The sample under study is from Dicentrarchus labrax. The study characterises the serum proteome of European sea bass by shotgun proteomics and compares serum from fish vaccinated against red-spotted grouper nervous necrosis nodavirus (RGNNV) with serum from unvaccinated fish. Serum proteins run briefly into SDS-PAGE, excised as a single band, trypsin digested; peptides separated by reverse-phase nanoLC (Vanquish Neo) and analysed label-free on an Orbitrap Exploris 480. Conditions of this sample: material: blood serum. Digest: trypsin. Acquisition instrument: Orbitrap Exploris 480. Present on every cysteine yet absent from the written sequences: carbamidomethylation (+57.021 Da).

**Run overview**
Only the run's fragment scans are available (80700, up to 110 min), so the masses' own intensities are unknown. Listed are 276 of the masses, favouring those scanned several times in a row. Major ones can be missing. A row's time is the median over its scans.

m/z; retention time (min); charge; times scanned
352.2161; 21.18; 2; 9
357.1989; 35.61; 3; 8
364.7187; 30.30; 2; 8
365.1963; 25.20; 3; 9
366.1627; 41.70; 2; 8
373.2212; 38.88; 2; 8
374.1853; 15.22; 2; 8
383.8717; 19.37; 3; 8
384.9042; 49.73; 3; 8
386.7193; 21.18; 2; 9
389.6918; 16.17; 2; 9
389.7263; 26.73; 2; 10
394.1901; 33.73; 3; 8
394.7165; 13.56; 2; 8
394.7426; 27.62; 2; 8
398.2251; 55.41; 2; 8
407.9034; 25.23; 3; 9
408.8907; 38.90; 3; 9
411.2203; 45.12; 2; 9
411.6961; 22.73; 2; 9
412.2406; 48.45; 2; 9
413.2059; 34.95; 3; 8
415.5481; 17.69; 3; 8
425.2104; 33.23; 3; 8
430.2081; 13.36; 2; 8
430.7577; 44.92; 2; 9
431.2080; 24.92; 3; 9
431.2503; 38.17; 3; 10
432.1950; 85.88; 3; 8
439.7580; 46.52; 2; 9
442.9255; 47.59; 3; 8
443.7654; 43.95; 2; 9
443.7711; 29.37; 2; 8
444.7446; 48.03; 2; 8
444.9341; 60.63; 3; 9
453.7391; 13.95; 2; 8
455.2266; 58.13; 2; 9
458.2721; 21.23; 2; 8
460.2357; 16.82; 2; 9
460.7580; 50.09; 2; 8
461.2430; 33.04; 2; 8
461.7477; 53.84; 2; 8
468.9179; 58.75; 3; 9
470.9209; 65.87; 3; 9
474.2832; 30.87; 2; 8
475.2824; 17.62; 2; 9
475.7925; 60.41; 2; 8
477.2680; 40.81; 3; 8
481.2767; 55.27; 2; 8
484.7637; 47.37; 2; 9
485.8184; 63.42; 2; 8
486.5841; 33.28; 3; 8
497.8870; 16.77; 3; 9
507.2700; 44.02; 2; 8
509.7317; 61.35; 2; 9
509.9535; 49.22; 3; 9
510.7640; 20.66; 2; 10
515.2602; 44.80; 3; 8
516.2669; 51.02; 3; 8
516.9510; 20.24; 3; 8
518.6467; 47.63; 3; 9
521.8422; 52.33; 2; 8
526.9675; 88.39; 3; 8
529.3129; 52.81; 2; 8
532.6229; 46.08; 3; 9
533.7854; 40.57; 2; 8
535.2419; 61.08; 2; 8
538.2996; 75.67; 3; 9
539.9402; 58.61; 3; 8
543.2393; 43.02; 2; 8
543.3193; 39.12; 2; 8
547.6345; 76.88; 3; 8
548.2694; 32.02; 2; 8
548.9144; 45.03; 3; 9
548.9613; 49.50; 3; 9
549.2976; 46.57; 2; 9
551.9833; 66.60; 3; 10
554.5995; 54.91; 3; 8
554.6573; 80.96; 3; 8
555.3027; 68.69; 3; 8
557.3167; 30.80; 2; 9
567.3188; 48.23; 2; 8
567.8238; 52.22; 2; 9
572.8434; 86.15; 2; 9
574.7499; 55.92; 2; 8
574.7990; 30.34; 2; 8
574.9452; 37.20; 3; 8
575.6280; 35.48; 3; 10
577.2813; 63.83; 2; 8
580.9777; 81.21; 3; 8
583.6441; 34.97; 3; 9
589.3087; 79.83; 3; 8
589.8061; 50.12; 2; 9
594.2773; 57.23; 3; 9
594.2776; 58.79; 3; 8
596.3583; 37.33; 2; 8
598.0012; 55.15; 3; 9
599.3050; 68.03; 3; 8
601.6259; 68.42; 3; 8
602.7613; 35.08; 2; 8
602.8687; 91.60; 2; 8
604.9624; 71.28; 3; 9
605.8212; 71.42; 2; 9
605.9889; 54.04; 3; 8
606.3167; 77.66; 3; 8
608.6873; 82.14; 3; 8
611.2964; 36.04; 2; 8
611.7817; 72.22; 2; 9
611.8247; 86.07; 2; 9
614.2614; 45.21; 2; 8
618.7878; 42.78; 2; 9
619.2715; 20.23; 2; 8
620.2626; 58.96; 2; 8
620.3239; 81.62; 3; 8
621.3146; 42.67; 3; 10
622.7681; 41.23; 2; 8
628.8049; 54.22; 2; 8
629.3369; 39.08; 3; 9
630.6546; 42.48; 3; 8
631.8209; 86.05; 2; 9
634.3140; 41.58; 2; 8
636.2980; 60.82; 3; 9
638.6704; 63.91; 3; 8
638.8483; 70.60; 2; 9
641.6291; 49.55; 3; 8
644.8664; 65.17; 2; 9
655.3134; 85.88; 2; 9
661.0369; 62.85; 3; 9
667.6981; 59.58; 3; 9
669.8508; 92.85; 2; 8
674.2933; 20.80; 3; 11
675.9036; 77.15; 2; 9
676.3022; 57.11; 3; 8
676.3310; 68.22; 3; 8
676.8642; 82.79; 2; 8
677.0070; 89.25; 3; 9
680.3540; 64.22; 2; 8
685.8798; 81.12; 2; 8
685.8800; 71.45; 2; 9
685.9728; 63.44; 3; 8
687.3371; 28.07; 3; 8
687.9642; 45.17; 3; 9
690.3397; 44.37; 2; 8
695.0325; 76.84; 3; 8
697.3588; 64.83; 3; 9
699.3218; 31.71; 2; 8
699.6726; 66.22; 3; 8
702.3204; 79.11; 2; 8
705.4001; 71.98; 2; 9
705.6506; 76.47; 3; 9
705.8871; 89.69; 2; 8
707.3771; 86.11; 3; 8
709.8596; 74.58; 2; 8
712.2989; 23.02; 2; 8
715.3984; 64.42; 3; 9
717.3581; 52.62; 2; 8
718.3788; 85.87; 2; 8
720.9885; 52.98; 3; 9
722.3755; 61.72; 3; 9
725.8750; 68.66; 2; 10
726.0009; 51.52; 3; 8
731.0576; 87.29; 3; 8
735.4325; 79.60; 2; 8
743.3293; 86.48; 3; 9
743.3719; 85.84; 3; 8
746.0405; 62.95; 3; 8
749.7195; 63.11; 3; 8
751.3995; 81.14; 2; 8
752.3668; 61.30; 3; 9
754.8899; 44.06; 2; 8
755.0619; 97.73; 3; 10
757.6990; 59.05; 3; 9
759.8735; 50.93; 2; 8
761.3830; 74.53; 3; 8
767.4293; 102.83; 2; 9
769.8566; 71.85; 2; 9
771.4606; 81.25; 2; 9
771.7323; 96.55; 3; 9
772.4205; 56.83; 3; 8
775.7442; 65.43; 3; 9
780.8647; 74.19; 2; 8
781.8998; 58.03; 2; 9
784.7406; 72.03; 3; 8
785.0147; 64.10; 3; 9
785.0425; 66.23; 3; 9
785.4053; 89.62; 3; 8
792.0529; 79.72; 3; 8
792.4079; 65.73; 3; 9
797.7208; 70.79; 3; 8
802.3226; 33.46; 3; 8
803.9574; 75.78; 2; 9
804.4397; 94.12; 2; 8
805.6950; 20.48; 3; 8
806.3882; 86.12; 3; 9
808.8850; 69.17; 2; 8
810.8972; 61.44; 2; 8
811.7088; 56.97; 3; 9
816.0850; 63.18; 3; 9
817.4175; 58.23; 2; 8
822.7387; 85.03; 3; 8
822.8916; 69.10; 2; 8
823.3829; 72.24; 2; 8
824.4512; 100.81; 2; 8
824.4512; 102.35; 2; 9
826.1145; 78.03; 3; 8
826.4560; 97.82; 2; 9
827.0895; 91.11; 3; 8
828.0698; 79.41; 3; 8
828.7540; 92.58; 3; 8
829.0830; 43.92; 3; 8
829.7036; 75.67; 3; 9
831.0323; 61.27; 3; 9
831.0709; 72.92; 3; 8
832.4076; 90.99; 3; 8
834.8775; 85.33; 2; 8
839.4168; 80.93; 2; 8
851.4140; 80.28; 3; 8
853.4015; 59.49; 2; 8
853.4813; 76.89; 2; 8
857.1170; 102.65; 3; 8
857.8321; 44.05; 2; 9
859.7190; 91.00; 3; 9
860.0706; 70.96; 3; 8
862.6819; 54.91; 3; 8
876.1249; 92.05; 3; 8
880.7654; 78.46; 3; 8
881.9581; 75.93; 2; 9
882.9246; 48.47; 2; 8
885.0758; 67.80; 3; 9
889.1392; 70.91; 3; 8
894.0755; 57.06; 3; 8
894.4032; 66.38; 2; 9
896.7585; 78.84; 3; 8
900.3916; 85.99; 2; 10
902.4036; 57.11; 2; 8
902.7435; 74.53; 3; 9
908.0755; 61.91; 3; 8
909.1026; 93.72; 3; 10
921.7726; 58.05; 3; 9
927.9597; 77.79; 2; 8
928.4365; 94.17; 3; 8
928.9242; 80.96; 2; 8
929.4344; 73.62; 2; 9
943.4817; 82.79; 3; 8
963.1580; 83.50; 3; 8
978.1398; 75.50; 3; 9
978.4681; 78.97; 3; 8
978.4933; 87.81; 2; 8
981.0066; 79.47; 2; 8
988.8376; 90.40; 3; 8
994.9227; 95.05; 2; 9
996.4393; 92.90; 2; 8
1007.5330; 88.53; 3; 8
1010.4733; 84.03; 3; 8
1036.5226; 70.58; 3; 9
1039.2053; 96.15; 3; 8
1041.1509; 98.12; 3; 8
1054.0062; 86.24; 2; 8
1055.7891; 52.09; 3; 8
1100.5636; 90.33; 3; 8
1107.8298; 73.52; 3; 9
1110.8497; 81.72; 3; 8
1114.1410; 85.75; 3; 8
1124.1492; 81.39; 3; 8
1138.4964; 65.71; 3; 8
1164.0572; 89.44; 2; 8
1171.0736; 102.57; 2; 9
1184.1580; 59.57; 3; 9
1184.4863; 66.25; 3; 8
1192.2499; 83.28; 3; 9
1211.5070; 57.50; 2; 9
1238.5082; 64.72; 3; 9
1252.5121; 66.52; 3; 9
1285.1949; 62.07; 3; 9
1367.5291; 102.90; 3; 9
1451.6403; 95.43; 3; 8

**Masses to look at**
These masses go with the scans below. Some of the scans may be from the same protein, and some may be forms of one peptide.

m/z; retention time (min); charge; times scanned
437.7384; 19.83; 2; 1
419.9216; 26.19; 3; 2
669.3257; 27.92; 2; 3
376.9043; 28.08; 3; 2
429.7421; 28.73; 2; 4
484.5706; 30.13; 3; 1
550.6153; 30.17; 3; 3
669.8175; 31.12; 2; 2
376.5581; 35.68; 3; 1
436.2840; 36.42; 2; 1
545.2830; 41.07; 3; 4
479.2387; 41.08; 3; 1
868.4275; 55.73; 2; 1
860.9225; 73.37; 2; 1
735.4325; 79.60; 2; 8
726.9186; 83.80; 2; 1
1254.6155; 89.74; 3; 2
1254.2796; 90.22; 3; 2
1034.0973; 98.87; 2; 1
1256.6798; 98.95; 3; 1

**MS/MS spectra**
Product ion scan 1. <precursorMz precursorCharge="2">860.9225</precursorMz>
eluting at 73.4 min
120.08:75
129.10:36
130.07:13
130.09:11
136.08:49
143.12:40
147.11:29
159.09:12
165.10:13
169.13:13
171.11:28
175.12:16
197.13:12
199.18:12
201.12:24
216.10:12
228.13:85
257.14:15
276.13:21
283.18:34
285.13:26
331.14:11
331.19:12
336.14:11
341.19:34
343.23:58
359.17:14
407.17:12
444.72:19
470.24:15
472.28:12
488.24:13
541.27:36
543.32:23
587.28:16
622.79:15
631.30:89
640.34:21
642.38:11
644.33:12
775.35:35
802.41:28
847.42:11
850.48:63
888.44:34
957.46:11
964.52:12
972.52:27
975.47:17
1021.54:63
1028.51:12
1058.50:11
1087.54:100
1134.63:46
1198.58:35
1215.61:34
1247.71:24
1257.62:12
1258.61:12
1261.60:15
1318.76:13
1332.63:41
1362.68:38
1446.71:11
Proposed peptides: {"AVGMFQN[Deamidated]GICVAEPVK": "confident"}
Protein: Complement component 5 (A0A8P4K0Z8)
Peaks accounted for:
y10 1087.54
b3 228.13
imm. F 120.08
y3 343.23
a2 143.12
y12 1362.68
y1-18 129.10
y11-17 1198.58
y11 1215.61
y1 147.11
b2 171.11
y7 802.41
y9 972.52
y5 543.32
b4 359.17
b5-18 488.24
internal-MFQ 407.17
y4 472.28
internal-GMF 336.14
y1-17 130.09
y6 642.38

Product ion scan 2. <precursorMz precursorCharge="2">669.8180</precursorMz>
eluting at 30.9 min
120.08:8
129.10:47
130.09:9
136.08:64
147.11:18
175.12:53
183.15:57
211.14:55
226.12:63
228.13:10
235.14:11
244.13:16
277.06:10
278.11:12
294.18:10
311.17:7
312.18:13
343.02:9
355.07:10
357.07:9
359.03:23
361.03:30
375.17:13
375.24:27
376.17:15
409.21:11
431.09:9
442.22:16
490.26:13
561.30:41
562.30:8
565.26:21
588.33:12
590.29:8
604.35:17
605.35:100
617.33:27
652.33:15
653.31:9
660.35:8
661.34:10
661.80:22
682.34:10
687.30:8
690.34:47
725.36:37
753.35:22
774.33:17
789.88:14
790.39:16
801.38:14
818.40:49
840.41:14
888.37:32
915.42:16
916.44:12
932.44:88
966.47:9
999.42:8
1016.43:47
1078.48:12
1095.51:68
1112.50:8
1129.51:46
Proposed peptides: {"GSVYNQQ[Deamidated]ADSIR": "confident"}
Protein: Complement component 5 (A0A8P4K0Z8)
Peaks accounted for:
y8 932.44
y9 1095.51
imm. Y 136.08
b3-18 226.12
y1 175.12
y7 818.40
y6 690.34
y5 561.30
y3 375.24
b3 244.13
y8-17 915.42
y7-17 801.38
y4 490.26
y9-17 1078.48

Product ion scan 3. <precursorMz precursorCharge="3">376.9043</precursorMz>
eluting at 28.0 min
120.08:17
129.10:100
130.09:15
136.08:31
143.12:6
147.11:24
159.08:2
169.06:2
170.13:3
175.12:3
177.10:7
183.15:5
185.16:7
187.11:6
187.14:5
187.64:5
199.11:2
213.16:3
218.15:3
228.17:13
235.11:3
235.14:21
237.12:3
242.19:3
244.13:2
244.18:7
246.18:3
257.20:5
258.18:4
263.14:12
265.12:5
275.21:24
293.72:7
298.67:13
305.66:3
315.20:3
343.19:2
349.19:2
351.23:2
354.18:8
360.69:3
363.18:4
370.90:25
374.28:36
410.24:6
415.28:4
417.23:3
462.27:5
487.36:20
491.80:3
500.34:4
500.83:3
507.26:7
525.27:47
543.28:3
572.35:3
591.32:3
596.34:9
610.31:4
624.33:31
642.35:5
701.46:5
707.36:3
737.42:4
Proposed peptides: {"EGLKDVLVKK": "confident"}
Protein: Complement component 5 (A0A8P4K0Z8)
Peaks accounted for:
y1-18 129.10
b5-18 525.27
y3 374.28
b6-18 624.33
precursor-18^3 370.90
y1 147.11
y2 275.21
y4 487.36
y1-17 130.09
internal-VK 228.17
b5-18^2 263.14
y4^2 244.18
y5^2 293.72
internal-VL-28 185.16
b4-18 410.24
b6 642.35
y3^2 187.64
y2-18 257.20
y6 701.46
y9^2 500.34
y7^2 415.28
y2-17 258.18
b7-18 737.42
b5 543.28
internal-LK 242.19
b9^2 491.80
internal-VL 213.16
b2-18 169.06
a2 159.08
internal-KD 244.13
internal-KDV 343.19
y6^2 351.23

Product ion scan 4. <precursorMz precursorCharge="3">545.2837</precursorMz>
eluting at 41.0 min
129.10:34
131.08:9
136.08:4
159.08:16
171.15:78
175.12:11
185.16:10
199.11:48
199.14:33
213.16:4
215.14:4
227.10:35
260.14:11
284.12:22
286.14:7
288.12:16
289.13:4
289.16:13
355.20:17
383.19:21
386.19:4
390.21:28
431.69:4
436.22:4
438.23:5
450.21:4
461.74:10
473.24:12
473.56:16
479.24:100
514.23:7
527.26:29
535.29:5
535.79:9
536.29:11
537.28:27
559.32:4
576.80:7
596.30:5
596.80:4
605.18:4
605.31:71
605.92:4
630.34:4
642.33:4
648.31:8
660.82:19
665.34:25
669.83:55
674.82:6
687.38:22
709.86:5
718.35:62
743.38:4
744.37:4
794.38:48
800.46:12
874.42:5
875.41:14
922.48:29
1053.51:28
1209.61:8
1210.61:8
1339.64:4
Proposed peptides: {"VVPEGVMKEQFTGGR": "confident"}
Protein: Complement component 5 (A0A8P4K0Z8)
Peaks accounted for:
y13^3 479.24
a2 171.15
y11^2 605.31
y13^2 718.35
y12^2 669.83
internal-PE-28 199.11
y7 794.38
internal-PE 227.10
b2 199.14
y9^2 527.26
y8 922.48
y9 1053.51
y4 390.21
y5 537.28
y6 665.34
internal-PEG 284.12
internal-VPEG 383.19
y12-18^2 660.82
y3 289.16
internal-MK 260.14
y1 175.12
y8^2 461.74
y11 13C 1210.61
y11 1209.61
y6-17 648.31
y10^2 576.80
internal-EGV 286.14
internal-PEGVM 514.23
y11-18^2 596.30
y11-17^2 596.80
internal-PEGVMK 642.33
Probably co-isolated: SAEIGAEALAR [z=2] - b2 159.08, b3 288.12, y5 559.32, y7 687.38, y8 800.46

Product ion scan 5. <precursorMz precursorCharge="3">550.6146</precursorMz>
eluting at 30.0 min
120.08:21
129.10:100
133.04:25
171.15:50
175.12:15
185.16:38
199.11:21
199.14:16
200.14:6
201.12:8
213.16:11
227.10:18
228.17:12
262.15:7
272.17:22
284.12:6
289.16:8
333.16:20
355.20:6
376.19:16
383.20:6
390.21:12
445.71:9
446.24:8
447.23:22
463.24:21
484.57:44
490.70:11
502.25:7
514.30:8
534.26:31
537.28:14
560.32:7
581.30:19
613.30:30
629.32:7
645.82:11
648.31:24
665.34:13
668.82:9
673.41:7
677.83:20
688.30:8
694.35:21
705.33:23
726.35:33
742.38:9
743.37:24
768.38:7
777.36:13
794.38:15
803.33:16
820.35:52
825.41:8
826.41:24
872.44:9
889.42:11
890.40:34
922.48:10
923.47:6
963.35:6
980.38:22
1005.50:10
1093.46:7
Relative to scan 4, this peptide measures about 15.99 Da heavier. Shared peaks include that scan's b2, y1, y3, y4, y5, y6, y7 and y8. Moved by the same mass, divided by the ion's charge: scan 4's y11^2 to 613.30, y12^2 to 677.83, y13^2 to 726.35, y13^3 to 484.57.
Proposed peptides: {"VVPEGVM[Oxidation]KEQFTGGR": "confident"}
Protein: Complement component 5 (A0A8P4K0Z8)
Peaks accounted for:
a2 171.15
y13^3 484.57
y13^2 726.35
y11^2 613.30
y6-17 648.31
imm. F 120.08
y13-64^2 694.35
y12^2 677.83
y11-64^2 581.30
b2 199.14
y7 794.38
y1 175.12
y5 537.28
y6 665.34
y7-17 777.36
y4 390.21
y12-64^2 645.82
y8 922.48
y12-18^2 668.82
y3 289.16
internal-PEG 284.12
internal-VPEG 383.20

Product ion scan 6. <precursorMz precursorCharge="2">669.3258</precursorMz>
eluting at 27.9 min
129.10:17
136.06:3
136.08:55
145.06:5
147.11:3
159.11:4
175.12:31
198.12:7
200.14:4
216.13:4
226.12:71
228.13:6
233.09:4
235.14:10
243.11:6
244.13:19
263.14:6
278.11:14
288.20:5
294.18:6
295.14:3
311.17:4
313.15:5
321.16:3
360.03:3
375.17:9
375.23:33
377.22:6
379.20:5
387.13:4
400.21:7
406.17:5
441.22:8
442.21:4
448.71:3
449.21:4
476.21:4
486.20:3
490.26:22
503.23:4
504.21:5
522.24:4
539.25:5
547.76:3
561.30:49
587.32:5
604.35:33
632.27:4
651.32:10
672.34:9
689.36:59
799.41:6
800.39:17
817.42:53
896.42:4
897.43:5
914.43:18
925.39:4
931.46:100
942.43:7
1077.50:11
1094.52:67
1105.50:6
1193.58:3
Compared with scan 2, the neutral mass is about 0.98 Da lighter. Shared peaks include scan 2's b3, y1, y3, y4 and y5. Shifted by that mass: that scan's y6 to 689.36, y7 to 817.42, y8 to 931.46, y9 to 1094.52.
Proposed peptides: {"GSVYNQQADSIR": "confident"}
Protein: Complement component 5 (A0A8P4K0Z8)
Peaks accounted for:
y8 931.46
b3-18 226.12
y9 1094.52
y6 689.36
imm. Y 136.08
y7 817.42
y5 561.30
y3 375.23
y1 175.12
y4 490.26
b3 244.13
y8-17 914.43
y7-17 800.39
internal-YN 278.11
y9-17 1077.50
internal-VY-28 235.14
y6-17 672.34
y7-18^2 400.21
internal-VY 263.14
internal-NQ 243.11
y7-18 799.41
internal-YNQ 406.17
y9-17^2 539.25
b2 145.06
y2 288.20
b5-17 504.21
b6-17 632.27
a3 216.13
b5-18 503.23
y10 1193.58
y9^2 547.76

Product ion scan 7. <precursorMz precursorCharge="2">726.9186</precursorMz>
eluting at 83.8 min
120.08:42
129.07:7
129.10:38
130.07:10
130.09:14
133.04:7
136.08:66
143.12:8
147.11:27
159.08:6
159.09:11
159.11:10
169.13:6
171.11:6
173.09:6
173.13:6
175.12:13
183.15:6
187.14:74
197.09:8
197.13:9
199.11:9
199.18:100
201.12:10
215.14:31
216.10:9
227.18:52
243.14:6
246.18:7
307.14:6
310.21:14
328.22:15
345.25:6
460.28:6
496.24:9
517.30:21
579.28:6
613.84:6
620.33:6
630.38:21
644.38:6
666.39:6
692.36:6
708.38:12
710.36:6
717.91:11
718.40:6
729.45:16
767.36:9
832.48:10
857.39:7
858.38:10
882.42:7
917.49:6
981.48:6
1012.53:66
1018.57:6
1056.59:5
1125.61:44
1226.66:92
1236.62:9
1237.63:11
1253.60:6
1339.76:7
Proposed peptides: {"LLTIN[Ammonia-loss]GEVLGDVVK": "likely"}
Protein: Complement component 5 (A0A8P4K0Z8), if the peptide is right
Peaks accounted for:
a2 199.18
y12 1226.66
internal-LT-28 187.14
y10 1012.53
b2 227.18
y11 1125.61
y1-18 129.10
internal-LT 215.14
y1 147.11
y5 517.30
y6 630.38
y7 729.45
b3 328.22
y1-17 130.09
b3-18 310.21
precursor-18^2 717.91
internal-LT-18 197.13
internal-LG-28 143.12
y2 246.18
y13 1339.76
precursor-17^2 718.40
y4 460.28
internal-LG 171.11
y3 345.25
y12^2 613.84

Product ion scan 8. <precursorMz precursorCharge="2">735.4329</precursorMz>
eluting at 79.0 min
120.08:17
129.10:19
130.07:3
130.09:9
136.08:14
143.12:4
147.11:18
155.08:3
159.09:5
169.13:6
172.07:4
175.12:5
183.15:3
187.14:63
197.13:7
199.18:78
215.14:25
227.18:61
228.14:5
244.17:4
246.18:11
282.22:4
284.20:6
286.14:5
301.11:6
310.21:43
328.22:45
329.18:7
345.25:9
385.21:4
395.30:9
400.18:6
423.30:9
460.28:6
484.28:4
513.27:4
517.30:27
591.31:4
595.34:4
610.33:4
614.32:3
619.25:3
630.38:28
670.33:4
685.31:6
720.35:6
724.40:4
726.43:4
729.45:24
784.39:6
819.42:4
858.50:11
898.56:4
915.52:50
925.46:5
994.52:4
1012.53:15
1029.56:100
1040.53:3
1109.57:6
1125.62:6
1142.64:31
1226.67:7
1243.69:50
Proposed peptides: {"LLTINGEVLGDVVK": "confident"}
Protein: Complement component 5 (A0A8P4K0Z8)
Peaks accounted for:
y10 1029.56
a2 199.18
internal-LT-28 187.14
b2 227.18
y9 915.52
y12 1243.69
b3 328.22
b3-18 310.21
y11 1142.64
y6 630.38
y5 517.30
internal-LT 215.14
y7 729.45
y1-18 129.10
y1 147.11
y10-17 1012.53
y8 858.50
y2 246.18
b4-18 423.30
y1-17 130.09
y3 345.25
internal-TIN 329.18
y12-17 1226.67
internal-LT-18 197.13
internal-NGE 301.11
internal-NGEV 400.18
b11 1125.62
y4 460.28
internal-IN 228.14
internal-GEV 286.14
internal-VLGD 385.21
internal-NG 172.07
b6-17 595.34
precursor-18^2 726.43

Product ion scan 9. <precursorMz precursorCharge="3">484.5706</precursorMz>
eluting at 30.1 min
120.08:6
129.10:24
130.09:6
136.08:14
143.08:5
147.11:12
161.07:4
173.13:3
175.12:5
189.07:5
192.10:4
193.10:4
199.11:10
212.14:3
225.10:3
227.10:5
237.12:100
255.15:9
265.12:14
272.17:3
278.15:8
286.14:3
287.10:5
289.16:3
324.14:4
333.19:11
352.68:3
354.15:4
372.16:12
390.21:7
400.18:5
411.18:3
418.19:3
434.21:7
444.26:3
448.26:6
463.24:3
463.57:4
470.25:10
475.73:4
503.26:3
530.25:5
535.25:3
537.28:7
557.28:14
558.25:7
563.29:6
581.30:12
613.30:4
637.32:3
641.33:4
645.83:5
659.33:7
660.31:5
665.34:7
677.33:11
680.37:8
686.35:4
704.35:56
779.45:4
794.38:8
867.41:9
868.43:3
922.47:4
Relative to scan 5, this peptide measures about 198.13 Da lighter. Recurring here: scan 5's y1, y3, y4, y5, y6, y7, y8 and y11^2.
Proposed peptides: {"PEGVM[Oxidation]KEQFTGGR": "probable"}
Protein: Complement component 5 (A0A8P4K0Z8)
Peaks accounted for:
y11-64^2 581.30
a2 199.11
y7 794.38
y6 665.34
y4 390.21
y5 537.28
imm. F 120.08
b2 227.10
y1 175.12
y8 922.47
precursor-64^3 13C 463.57
y11^2 613.30
y3 289.16
precursor-64^3 463.24
y9^2 535.25
y9-64^2 503.26

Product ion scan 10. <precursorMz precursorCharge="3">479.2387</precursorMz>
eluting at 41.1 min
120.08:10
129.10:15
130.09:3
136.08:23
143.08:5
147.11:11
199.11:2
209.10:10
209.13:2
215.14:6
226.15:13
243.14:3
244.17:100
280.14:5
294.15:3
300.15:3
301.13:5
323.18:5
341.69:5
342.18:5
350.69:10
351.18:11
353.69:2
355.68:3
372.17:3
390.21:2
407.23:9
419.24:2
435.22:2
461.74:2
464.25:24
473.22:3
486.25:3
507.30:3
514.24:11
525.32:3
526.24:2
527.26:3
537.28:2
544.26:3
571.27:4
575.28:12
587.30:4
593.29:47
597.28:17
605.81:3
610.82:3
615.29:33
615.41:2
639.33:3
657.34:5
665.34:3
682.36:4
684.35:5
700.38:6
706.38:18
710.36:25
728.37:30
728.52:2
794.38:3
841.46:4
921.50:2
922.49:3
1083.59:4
Relative to scan 9, this peptide measures about 16.00 Da lighter. Shared peaks include that scan's y4, y5, y6, y7 and y8. Shifted by that mass, divided by the ion's charge: scan 9's y9^2 to 527.26.
Proposed peptides: {"PEGVMKEQFTGGR": "likely"}
Protein: Complement component 5 (A0A8P4K0Z8), if the peptide is right
Peaks accounted for:
b5 514.24
imm. F 120.08
y8 922.49
y9^2 527.26
y7 794.38
y6 665.34
y8^2 461.74
a2 199.11
y4 390.21
y5 537.28

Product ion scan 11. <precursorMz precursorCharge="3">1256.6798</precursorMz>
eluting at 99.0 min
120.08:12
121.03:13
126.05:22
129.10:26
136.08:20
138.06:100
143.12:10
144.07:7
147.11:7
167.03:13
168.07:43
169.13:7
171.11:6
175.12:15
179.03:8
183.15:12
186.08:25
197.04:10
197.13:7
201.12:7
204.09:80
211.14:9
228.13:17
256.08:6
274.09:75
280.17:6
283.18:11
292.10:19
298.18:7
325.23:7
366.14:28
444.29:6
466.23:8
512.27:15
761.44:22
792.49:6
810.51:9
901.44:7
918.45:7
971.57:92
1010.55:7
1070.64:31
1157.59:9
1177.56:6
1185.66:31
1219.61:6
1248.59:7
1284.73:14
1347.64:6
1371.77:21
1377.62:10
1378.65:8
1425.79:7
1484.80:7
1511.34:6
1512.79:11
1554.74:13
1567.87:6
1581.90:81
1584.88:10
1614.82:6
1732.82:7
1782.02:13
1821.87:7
Proposed peptides: {"AVGMFQNGICVAEPVKVSVSLPLSVDVPLPYQVVR": "probable"}
Protein: Complement component 5 (A0A8P4K0Z8)
Peaks accounted for:
y8 971.57
y14 1581.90
y9 1070.64
y10 1185.66
y6 761.44
y12 1371.77
imm. Y 136.08
b3 228.13
internal-PLSVD 512.27
y1 175.12
y11 1284.73
y16 1782.02
imm. F 120.08
a2 143.12
b13 1377.62
b12 1248.59
internal-SLP 298.18
b9 918.45
internal-PVK 325.23
b9-17 901.44
y26^2 1425.79
b2 171.11
internal-SLP-18 280.17
y29^2 1567.87
b11 1177.56

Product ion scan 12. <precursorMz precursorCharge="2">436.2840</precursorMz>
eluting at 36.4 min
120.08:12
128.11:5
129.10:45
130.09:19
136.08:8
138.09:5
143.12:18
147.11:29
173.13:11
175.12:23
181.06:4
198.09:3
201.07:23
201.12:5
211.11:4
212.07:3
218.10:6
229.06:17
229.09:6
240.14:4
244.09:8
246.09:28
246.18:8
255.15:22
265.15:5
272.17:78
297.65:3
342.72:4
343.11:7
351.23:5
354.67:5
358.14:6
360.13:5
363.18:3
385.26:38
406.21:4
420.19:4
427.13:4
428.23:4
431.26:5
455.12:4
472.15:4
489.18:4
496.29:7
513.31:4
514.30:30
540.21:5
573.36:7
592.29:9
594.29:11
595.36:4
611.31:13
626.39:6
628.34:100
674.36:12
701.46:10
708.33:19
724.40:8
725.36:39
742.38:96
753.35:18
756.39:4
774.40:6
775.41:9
Proposed peptides: {"GLKDVLVK": "likely"}
Protein: Complement component 5 (A0A8P4K0Z8), if the peptide is right
Peaks accounted for:
y1-18 129.10
y1 147.11
y1-17 130.09
a2 143.12
y6 701.46
y2 246.18
y5 573.36
b6 626.39
y6^2 351.23
b5 513.31
y6-17^2 342.72

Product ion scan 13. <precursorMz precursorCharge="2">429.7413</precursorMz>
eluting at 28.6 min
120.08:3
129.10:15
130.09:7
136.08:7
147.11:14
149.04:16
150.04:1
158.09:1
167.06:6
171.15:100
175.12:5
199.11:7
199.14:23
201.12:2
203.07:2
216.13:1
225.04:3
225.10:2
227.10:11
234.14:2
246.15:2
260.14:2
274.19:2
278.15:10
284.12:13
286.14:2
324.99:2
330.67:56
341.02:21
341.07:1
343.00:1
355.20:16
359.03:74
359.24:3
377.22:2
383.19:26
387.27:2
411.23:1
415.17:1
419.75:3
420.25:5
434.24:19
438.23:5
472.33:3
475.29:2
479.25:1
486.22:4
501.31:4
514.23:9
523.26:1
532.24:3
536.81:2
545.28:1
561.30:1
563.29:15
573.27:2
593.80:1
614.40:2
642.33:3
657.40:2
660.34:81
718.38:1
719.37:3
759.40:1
Compared with scan 4, this peptide measures about 775.36 Da lighter. Shared peaks include that scan's b2. Moved by the same mass, divided by the ion's charge: that scan's y8 to 147.11 (y1 here), y9 to 278.15 (y2 here), y11 to 434.24 (y4 here), y13^2 to 330.67 (y6^2 here).
Proposed peptides: {"VVPEGVMK": "confident"}
Protein: Complement component 5 (A0A8P4K0Z8)
Peaks accounted for:
a2 171.15
y6 660.34
y6^2 330.67
internal-VPEG 383.19
b2 199.14
y4 434.24
y1-18 129.10
y5 563.29
y1 147.11
internal-PEG 284.12
internal-PE 227.10
y2 278.15
internal-PEGVM 514.23
internal-PE-28 199.11
y1-17 130.09
y6-18 642.33
y3 377.22
internal-EGV 286.14
y2-18 260.14
y7 759.40
y5-18 545.28

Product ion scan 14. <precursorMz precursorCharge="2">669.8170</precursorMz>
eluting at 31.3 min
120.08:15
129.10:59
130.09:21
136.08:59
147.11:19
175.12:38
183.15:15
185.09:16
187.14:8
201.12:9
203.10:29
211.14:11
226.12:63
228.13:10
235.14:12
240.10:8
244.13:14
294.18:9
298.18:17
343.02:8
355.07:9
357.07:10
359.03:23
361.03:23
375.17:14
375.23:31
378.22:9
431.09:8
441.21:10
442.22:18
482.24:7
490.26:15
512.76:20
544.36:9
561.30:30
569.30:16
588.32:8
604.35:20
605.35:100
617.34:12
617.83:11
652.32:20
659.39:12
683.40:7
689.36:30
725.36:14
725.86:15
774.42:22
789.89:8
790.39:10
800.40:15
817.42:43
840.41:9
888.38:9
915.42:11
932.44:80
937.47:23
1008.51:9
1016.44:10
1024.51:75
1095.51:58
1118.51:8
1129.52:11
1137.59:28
Same precursor as scan 2 and at about the same time. A modification may sit on another residue here, which would move the fragments between the two sites. Shared peaks include that scan's b3, y1, y3, y4, y5, y8 and y9.
Proposed peptides: {"GSVYN[Deamidated]QQADSIR": "confident"}
Protein: Complement component 5 (A0A8P4K0Z8)
Peaks accounted for:
y8 932.44
b3-18 226.12
imm. Y 136.08
y9 1095.51
y7 817.42
y1 175.12
y3 375.23
y6 689.36
y5 561.30
y7-17 800.40
y4 490.26
b3 244.13
y8-17 915.42

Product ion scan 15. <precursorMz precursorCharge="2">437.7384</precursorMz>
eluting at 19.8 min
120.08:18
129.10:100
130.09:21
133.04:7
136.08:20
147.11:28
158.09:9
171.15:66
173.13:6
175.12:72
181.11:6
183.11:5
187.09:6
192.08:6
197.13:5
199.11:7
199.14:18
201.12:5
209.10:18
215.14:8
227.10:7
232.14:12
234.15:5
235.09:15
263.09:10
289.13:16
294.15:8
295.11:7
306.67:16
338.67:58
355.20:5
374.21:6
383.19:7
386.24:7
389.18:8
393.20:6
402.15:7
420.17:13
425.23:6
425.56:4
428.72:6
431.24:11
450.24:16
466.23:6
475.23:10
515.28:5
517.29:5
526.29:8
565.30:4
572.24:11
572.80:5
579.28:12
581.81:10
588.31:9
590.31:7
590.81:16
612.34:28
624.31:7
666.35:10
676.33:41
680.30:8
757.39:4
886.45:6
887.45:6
Relative to scan 13, the neutral mass is about 15.99 Da heavier. Shared peaks include that scan's b2 and y1. Moved by the same mass, divided by the ion's charge: scan 13's y2 to 294.15, y4 to 450.24, y5 to 579.28, y6 to 676.33, y6^2 to 338.67.
Proposed peptides: {"VVPEGVM[Oxidation]K": "confident"}
Protein: Complement component 5 (A0A8P4K0Z8)
Peaks accounted for:
y1-18 129.10
a2 171.15
y6^2 338.67
y6 676.33
y6-64 612.34
y1 147.11
y1-17 130.09
b2 199.14
y6-64^2 306.67
y4 450.24
y5 579.28
y2 294.15
y4-64 386.24
internal-VPEG 383.19
y5-64 515.28
y7-18 757.39

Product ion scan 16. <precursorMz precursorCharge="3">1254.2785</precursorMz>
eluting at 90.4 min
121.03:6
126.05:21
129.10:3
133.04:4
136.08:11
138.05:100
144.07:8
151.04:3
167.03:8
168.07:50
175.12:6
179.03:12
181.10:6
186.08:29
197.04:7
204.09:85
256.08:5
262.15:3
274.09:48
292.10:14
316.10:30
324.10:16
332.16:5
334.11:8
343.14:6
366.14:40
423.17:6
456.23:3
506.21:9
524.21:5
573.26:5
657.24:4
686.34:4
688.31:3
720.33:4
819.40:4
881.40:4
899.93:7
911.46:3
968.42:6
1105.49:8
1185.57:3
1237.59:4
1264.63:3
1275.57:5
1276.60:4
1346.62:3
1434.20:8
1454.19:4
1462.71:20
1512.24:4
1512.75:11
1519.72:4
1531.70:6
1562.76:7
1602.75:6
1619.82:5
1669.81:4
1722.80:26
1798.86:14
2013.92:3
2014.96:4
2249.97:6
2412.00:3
Proposed peptides: {"YCVTLTVGPELCLLQSQPVAGQAGLHSTACTWSR": "confident"}
Protein: Complement component 5 (A0A8P4K0Z8)
Peaks accounted for:
y27^2 1462.71
b2 324.10
y17 1798.86
y28^2 13C 1512.75
imm. Y 136.08
b4-18 506.21
y26^2 1434.20
y9 1105.49
y17^2 899.93
y29^2 1562.76
b3 423.17
y1 175.12
y8 968.42
y14 1531.70
y15 1602.75
b4 524.21
b14 1619.82
y11 1275.57
y7 881.40
y28^2 1512.24
y27-17^2 1454.19
imm. C(cam) 133.04
b6-18 720.33
y31^2 1669.81
b7-18 819.40
y2 262.15
y12 1346.62
y19 2013.92
y23^2 1264.63

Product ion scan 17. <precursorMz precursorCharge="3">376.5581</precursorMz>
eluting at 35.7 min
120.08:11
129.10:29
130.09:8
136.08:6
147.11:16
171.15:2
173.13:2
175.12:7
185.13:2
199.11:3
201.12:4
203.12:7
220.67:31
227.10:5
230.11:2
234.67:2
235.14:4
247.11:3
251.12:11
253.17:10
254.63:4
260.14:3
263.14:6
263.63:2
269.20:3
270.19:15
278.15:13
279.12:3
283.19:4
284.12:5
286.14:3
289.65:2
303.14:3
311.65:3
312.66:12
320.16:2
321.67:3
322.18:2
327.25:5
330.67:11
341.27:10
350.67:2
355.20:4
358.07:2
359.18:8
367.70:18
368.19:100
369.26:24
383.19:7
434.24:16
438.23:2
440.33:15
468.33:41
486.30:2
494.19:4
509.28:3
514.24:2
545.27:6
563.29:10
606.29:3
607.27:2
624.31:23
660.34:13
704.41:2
Against scan 13, the neutral mass is about 269.18 Da heavier. Recurring here: scan 13's y1, y2, y4, y5, y6 and y6^2. Shifted by that mass: scan 13's b2 to 468.33 (b4 here).
Proposed peptides: {"LRVVPEGVMK": "confident"}
Protein: Complement component 5 (A0A8P4K0Z8)
Peaks accounted for:
b4 468.33
y1-18 129.10
b3 369.26
y1 147.11
y4 434.24
a4 440.33
b2 270.19
y6 660.34
y2 278.15
y6^2 330.67
y5 563.29
b2-17 253.17
a3 341.27
y1-17 130.09
internal-VPEG 383.19
y5-18 545.27
internal-PEG 284.12
b5^2 283.19
y6-18^2 321.67
internal-EGV 286.14
y2-18 260.14
b4^2 234.67
b3^2 185.13

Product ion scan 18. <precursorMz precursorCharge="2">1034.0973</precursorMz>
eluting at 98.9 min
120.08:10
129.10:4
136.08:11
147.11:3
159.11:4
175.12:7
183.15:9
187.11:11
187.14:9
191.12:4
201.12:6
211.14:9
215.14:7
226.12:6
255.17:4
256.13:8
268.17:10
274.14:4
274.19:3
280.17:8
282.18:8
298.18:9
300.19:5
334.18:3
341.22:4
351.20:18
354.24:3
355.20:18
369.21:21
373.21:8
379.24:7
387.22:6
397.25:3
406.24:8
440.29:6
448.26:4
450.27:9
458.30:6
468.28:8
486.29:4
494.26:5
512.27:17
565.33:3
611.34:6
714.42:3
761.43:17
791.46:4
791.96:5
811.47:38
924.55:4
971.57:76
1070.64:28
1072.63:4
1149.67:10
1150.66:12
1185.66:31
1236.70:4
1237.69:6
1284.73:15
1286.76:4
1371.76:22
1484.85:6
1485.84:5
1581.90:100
Relative to scan 11, this peptide measures about 1700.84 Da lighter. The peaks in common include scan 11's y1, y6, y8, y9, y10, y11, y12 and y14.
Proposed peptides: {"VSVSLPLSVDVPLPYQVVR": "confident"}
Protein: Complement component 5 (A0A8P4K0Z8)
Peaks accounted for:
y14 1581.90
y8 971.57
y10 1185.66
y9 1070.64
y12 1371.76
b4-18 355.20
internal-PLSVD 512.27
y6 761.43
y11 1284.73
b2 187.11
imm. Y 136.08
b3-18 268.17
internal-LP 211.14
internal-LP-28 183.15
internal-SLP 298.18
b5-18 468.28
b4 373.21
internal-SVS-18 256.13
internal-SLP-18 280.17
internal-VSL-18 282.18
y1 175.12
internal-SVSL 387.22
a5 458.30
internal-PLSVDV 611.34
internal-SL 201.12
y13 1484.85
y14^2 13C 791.96
internal-VSL 300.19
internal-SVS 274.14
b5 486.29
a2 159.11
y14^2 791.46
b6-18 565.33
y2 274.19
Probably co-isolated: TIMSEPTVIGAIASSGGSGFSPQLPPIETVR [z=3] - b2 215.14, y6 714.42, y7 811.47, y8 924.55, y10 1149.67, y11 1236.70

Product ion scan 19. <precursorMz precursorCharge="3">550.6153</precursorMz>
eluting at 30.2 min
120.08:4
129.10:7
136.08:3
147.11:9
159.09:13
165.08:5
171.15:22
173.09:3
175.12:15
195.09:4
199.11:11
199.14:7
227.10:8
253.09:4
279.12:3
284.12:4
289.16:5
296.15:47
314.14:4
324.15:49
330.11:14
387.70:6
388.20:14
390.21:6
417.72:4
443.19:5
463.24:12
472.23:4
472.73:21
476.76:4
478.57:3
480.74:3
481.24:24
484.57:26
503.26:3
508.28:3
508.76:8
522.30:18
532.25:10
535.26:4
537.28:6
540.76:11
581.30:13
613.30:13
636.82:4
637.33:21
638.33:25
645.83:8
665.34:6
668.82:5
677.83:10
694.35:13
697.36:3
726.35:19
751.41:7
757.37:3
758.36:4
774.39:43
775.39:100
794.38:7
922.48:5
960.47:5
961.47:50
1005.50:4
The same precursor as scan 5 and at about the same time. Shared peaks include that scan's y5, y6, y7, y8, y11^2, y12^2, y13^2 and y13^3.
Proposed peptides: {"VVPEGVM[Oxidation]KEQFTGGR": "confident"}
Protein: Complement component 5 (A0A8P4K0Z8)
Peaks accounted for:
y13^3 484.57
a2 171.15
y13^2 726.35
y1 175.12
y11^2 613.30
y11-64^2 581.30
y13-64^2 694.35
y12^2 677.83
y12-64^2 645.83
b2 199.14
y7 794.38
y4 390.21
y6 665.34
y5 537.28
y3 289.16
y12-18^2 668.82
y8 922.48
y9^2 535.26
imm. F 120.08
y9-64^2 503.26

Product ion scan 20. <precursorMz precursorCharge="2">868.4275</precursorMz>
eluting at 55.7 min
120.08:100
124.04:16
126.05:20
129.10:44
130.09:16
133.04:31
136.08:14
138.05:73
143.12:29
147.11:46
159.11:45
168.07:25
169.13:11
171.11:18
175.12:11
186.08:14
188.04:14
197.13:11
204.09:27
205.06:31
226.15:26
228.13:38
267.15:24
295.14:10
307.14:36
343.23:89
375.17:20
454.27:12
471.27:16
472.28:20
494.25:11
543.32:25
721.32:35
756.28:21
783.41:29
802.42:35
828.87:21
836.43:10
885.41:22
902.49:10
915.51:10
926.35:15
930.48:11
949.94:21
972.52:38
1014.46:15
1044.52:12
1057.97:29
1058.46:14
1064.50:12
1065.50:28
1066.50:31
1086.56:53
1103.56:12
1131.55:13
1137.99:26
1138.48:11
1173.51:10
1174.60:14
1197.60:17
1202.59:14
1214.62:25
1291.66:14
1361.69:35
Relative to scan 1, this peptide measures about 15.01 Da heavier. Shared peaks include scan 1's b2, b3, y1, y3, y4, y5, y7 and y9.
Proposed peptides: {"AVGM[Oxidation]FQNGICVAEPVK": "confident"}
Protein: Complement component 5 (A0A8P4K0Z8)
Peaks accounted for:
imm. F 120.08
y3 343.23
y10 1086.56
y1 147.11
y1-18 129.10
y9 972.52
b3 228.13
y12 1361.69
y7 802.42
imm. C(cam) 133.04
a2 143.12
y5 543.32
y11 1214.62
b4 375.17
y4 472.28
b2 171.11
y11-17 1197.60
y1-17 130.09
y4-18 454.27
precursor-64^2 836.43

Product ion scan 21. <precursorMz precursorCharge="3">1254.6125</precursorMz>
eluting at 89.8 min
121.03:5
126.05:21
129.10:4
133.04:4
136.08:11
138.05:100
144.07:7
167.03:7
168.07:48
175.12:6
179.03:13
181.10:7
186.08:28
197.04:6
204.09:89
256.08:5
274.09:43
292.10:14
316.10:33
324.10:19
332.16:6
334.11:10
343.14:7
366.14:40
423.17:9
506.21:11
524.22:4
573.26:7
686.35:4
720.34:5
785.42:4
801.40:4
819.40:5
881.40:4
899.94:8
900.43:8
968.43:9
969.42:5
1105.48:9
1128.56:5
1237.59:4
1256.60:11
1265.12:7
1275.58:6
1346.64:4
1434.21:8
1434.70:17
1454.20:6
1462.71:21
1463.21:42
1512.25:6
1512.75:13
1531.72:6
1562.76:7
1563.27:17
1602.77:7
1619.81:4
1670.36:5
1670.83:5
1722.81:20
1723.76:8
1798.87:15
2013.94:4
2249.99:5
Against scan 16, the neutral mass is about 1.00 Da heavier. Recurring here: scan 16's y9, y11, y12, y14, y15, y17, y17^2 and y19. Shifted by that mass, divided by the ion's charge: that scan's y23^2 to 1265.12, y26^2 to 1434.70, y27^2 to 1463.21, y28^2 to 1512.75, y29^2 to 1563.27.
Proposed peptides: {"YCVTLTVGPELCLLQ[Deamidated]SQPVAGQAGLHSTACTWSR": "possible", "YCVTLTVGPELCLLQSQ[Deamidated]PVAGQAGLHSTACTWSR": "unlikely"}
Same sequence; the site is what is uncertain.
Protein: Complement component 5 (A0A8P4K0Z8)
Peaks accounted for, taking the likeliest candidate:
y27^2 1463.21
b2 324.10
y26^2 1434.70
y29^2 1563.27
y17 1798.87
y28^2 1512.75
y23-17^2 1256.60
imm. Y 136.08
b4-18 506.21
y9 1105.48
b3 423.17
y8 968.43
y17^2 899.94
y23^2 1265.12
y15 1602.77
y1 175.12
y14 1531.72
y27-18^2 1454.20
y11 1275.58
y31^2 1670.36
b6-18 720.34
y21^2 1128.56
b7-18 819.40
y19 2013.94
y12 1346.64
b14 1619.81
imm. C(cam) 133.04
b4 524.22
y7 881.40

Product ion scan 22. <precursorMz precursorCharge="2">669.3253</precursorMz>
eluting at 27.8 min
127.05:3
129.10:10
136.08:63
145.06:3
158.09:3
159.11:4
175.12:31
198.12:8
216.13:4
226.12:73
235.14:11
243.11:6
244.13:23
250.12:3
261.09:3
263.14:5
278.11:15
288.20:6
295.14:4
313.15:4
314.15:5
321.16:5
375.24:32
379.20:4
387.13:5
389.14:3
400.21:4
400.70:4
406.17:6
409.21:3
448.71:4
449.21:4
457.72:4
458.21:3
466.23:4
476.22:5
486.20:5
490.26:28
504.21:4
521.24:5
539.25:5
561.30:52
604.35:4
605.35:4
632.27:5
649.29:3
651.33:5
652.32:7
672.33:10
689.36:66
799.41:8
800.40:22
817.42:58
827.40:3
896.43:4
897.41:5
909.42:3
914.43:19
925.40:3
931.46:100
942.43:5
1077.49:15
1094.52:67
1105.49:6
The same precursor as scan 6 and at about the same time. Recurring here: scan 6's y2, y3, y4, y5, y6, y7, y8 and y9.
Proposed peptides: {"GSVYNQQADSIR": "confident"}
Protein: Complement component 5 (A0A8P4K0Z8)
Peaks accounted for:
y8 931.46
b3-18 226.12
y9 1094.52
y6 689.36
imm. Y 136.08
y7 817.42
y5 561.30
y3 375.24
y1 175.12
y4 490.26
b3 244.13
y7-17 800.40
y8-17 914.43
internal-YN 278.11
y9-17 1077.49
internal-VY-28 235.14
y6-17 672.33
y7-18 799.41
internal-NQ 243.11
y2 288.20
internal-YNQ 406.17
b6-17 632.27
internal-VY 263.14
b5 521.24
y9-17^2 539.25
b5-17 504.21
y8^2 466.23
a3 216.13
y7-18^2 400.21
y8-17^2 457.72
internal-YN-28 250.12
y1-17 158.09
b2-18 127.05
y7^2 409.21
b2 145.06
b6 649.29

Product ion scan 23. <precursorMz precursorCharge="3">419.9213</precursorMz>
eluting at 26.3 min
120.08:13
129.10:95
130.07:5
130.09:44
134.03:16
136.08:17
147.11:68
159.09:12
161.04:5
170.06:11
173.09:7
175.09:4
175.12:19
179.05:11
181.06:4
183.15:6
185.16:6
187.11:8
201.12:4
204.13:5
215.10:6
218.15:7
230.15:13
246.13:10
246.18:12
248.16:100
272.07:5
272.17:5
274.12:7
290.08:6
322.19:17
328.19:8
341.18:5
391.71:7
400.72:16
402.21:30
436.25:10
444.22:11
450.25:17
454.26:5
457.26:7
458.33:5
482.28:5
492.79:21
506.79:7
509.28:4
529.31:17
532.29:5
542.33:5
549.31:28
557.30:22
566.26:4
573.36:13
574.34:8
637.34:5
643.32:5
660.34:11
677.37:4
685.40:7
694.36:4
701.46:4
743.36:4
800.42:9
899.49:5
Proposed peptides: {"TREGLKDVLVK": "confident"}
Protein: Complement component 5 (A0A8P4K0Z8)
Peaks accounted for:
y1-18 129.10
y1 147.11
y1-17 130.09
b5 557.30
a5 529.31
b8^2 450.25
b7^2 400.72
y5 573.36
y2 246.18
b4 444.22
b7 800.42
internal-DVL 328.19
b6 685.40
b7-18^2 391.71
b9^2 506.79
b8 899.49
y4 458.33
y6 701.46

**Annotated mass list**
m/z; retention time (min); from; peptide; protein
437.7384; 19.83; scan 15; VVPEGVM[Oxidation]K; Complement component 5 (A0A8P4K0Z8)
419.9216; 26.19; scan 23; TREGLKDVLVK; Complement component 5 (A0A8P4K0Z8)
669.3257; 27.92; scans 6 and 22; GSVYNQQADSIR; Complement component 5 (A0A8P4K0Z8)
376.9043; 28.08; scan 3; EGLKDVLVKK; Complement component 5 (A0A8P4K0Z8)
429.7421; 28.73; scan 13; VVPEGVMK; Complement component 5 (A0A8P4K0Z8)
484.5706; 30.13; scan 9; PEGVM[Oxidation]KEQFTGGR; Complement component 5 (A0A8P4K0Z8)
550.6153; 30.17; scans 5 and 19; VVPEGVM[Oxidation]KEQFTGGR; Complement component 5 (A0A8P4K0Z8)
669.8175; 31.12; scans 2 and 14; GSVYN[Deamidated]QQADSIR; Complement component 5 (A0A8P4K0Z8)
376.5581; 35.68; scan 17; LRVVPEGVMK; Complement component 5 (A0A8P4K0Z8)
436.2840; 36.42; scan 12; GLKDVLVK (uncertain); Complement component 5 (A0A8P4K0Z8), if the peptide is right
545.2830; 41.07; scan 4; VVPEGVMKEQFTGGR; Complement component 5 (A0A8P4K0Z8)
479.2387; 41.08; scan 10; PEGVMKEQFTGGR (uncertain); Complement component 5 (A0A8P4K0Z8), if the peptide is right
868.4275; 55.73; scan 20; AVGM[Oxidation]FQNGICVAEPVK; Complement component 5 (A0A8P4K0Z8)
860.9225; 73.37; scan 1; AVGMFQN[Deamidated]GICVAEPVK; Complement component 5 (A0A8P4K0Z8)
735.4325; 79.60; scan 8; LLTINGEVLGDVVK; Complement component 5 (A0A8P4K0Z8)
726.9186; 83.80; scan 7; LLTIN[Ammonia-loss]GEVLGDVVK (uncertain); Complement component 5 (A0A8P4K0Z8), if the peptide is right
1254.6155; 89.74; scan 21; YCVTLTVGPELCLLQ[Deamidated]SQPVAGQAGLHSTACTWSR (site uncertain); Complement component 5 (A0A8P4K0Z8)
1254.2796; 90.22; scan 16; YCVTLTVGPELCLLQSQPVAGQAGLHSTACTWSR; Complement component 5 (A0A8P4K0Z8)
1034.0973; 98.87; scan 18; VSVSLPLSVDVPLPYQVVR; Complement component 5 (A0A8P4K0Z8)
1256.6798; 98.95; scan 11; AVGMFQNGICVAEPVKVSVSLPLSVDVPLPYQVVR; Complement component 5 (A0A8P4K0Z8)

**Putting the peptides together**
- Scans 1, 2, 3, 4, 5, 6, 8, 9, 11, 13, 14, 15, 16, 17, 18, 19, 20, 21, 22 and 23: 12 peptides of Complement component 5 (A0A8P4K0Z8). These scans cover residues 841-875, 883-928, 957-985 and 1018-1031 of its 1730 residues. Scans 7, 10 and 12 may belong here too.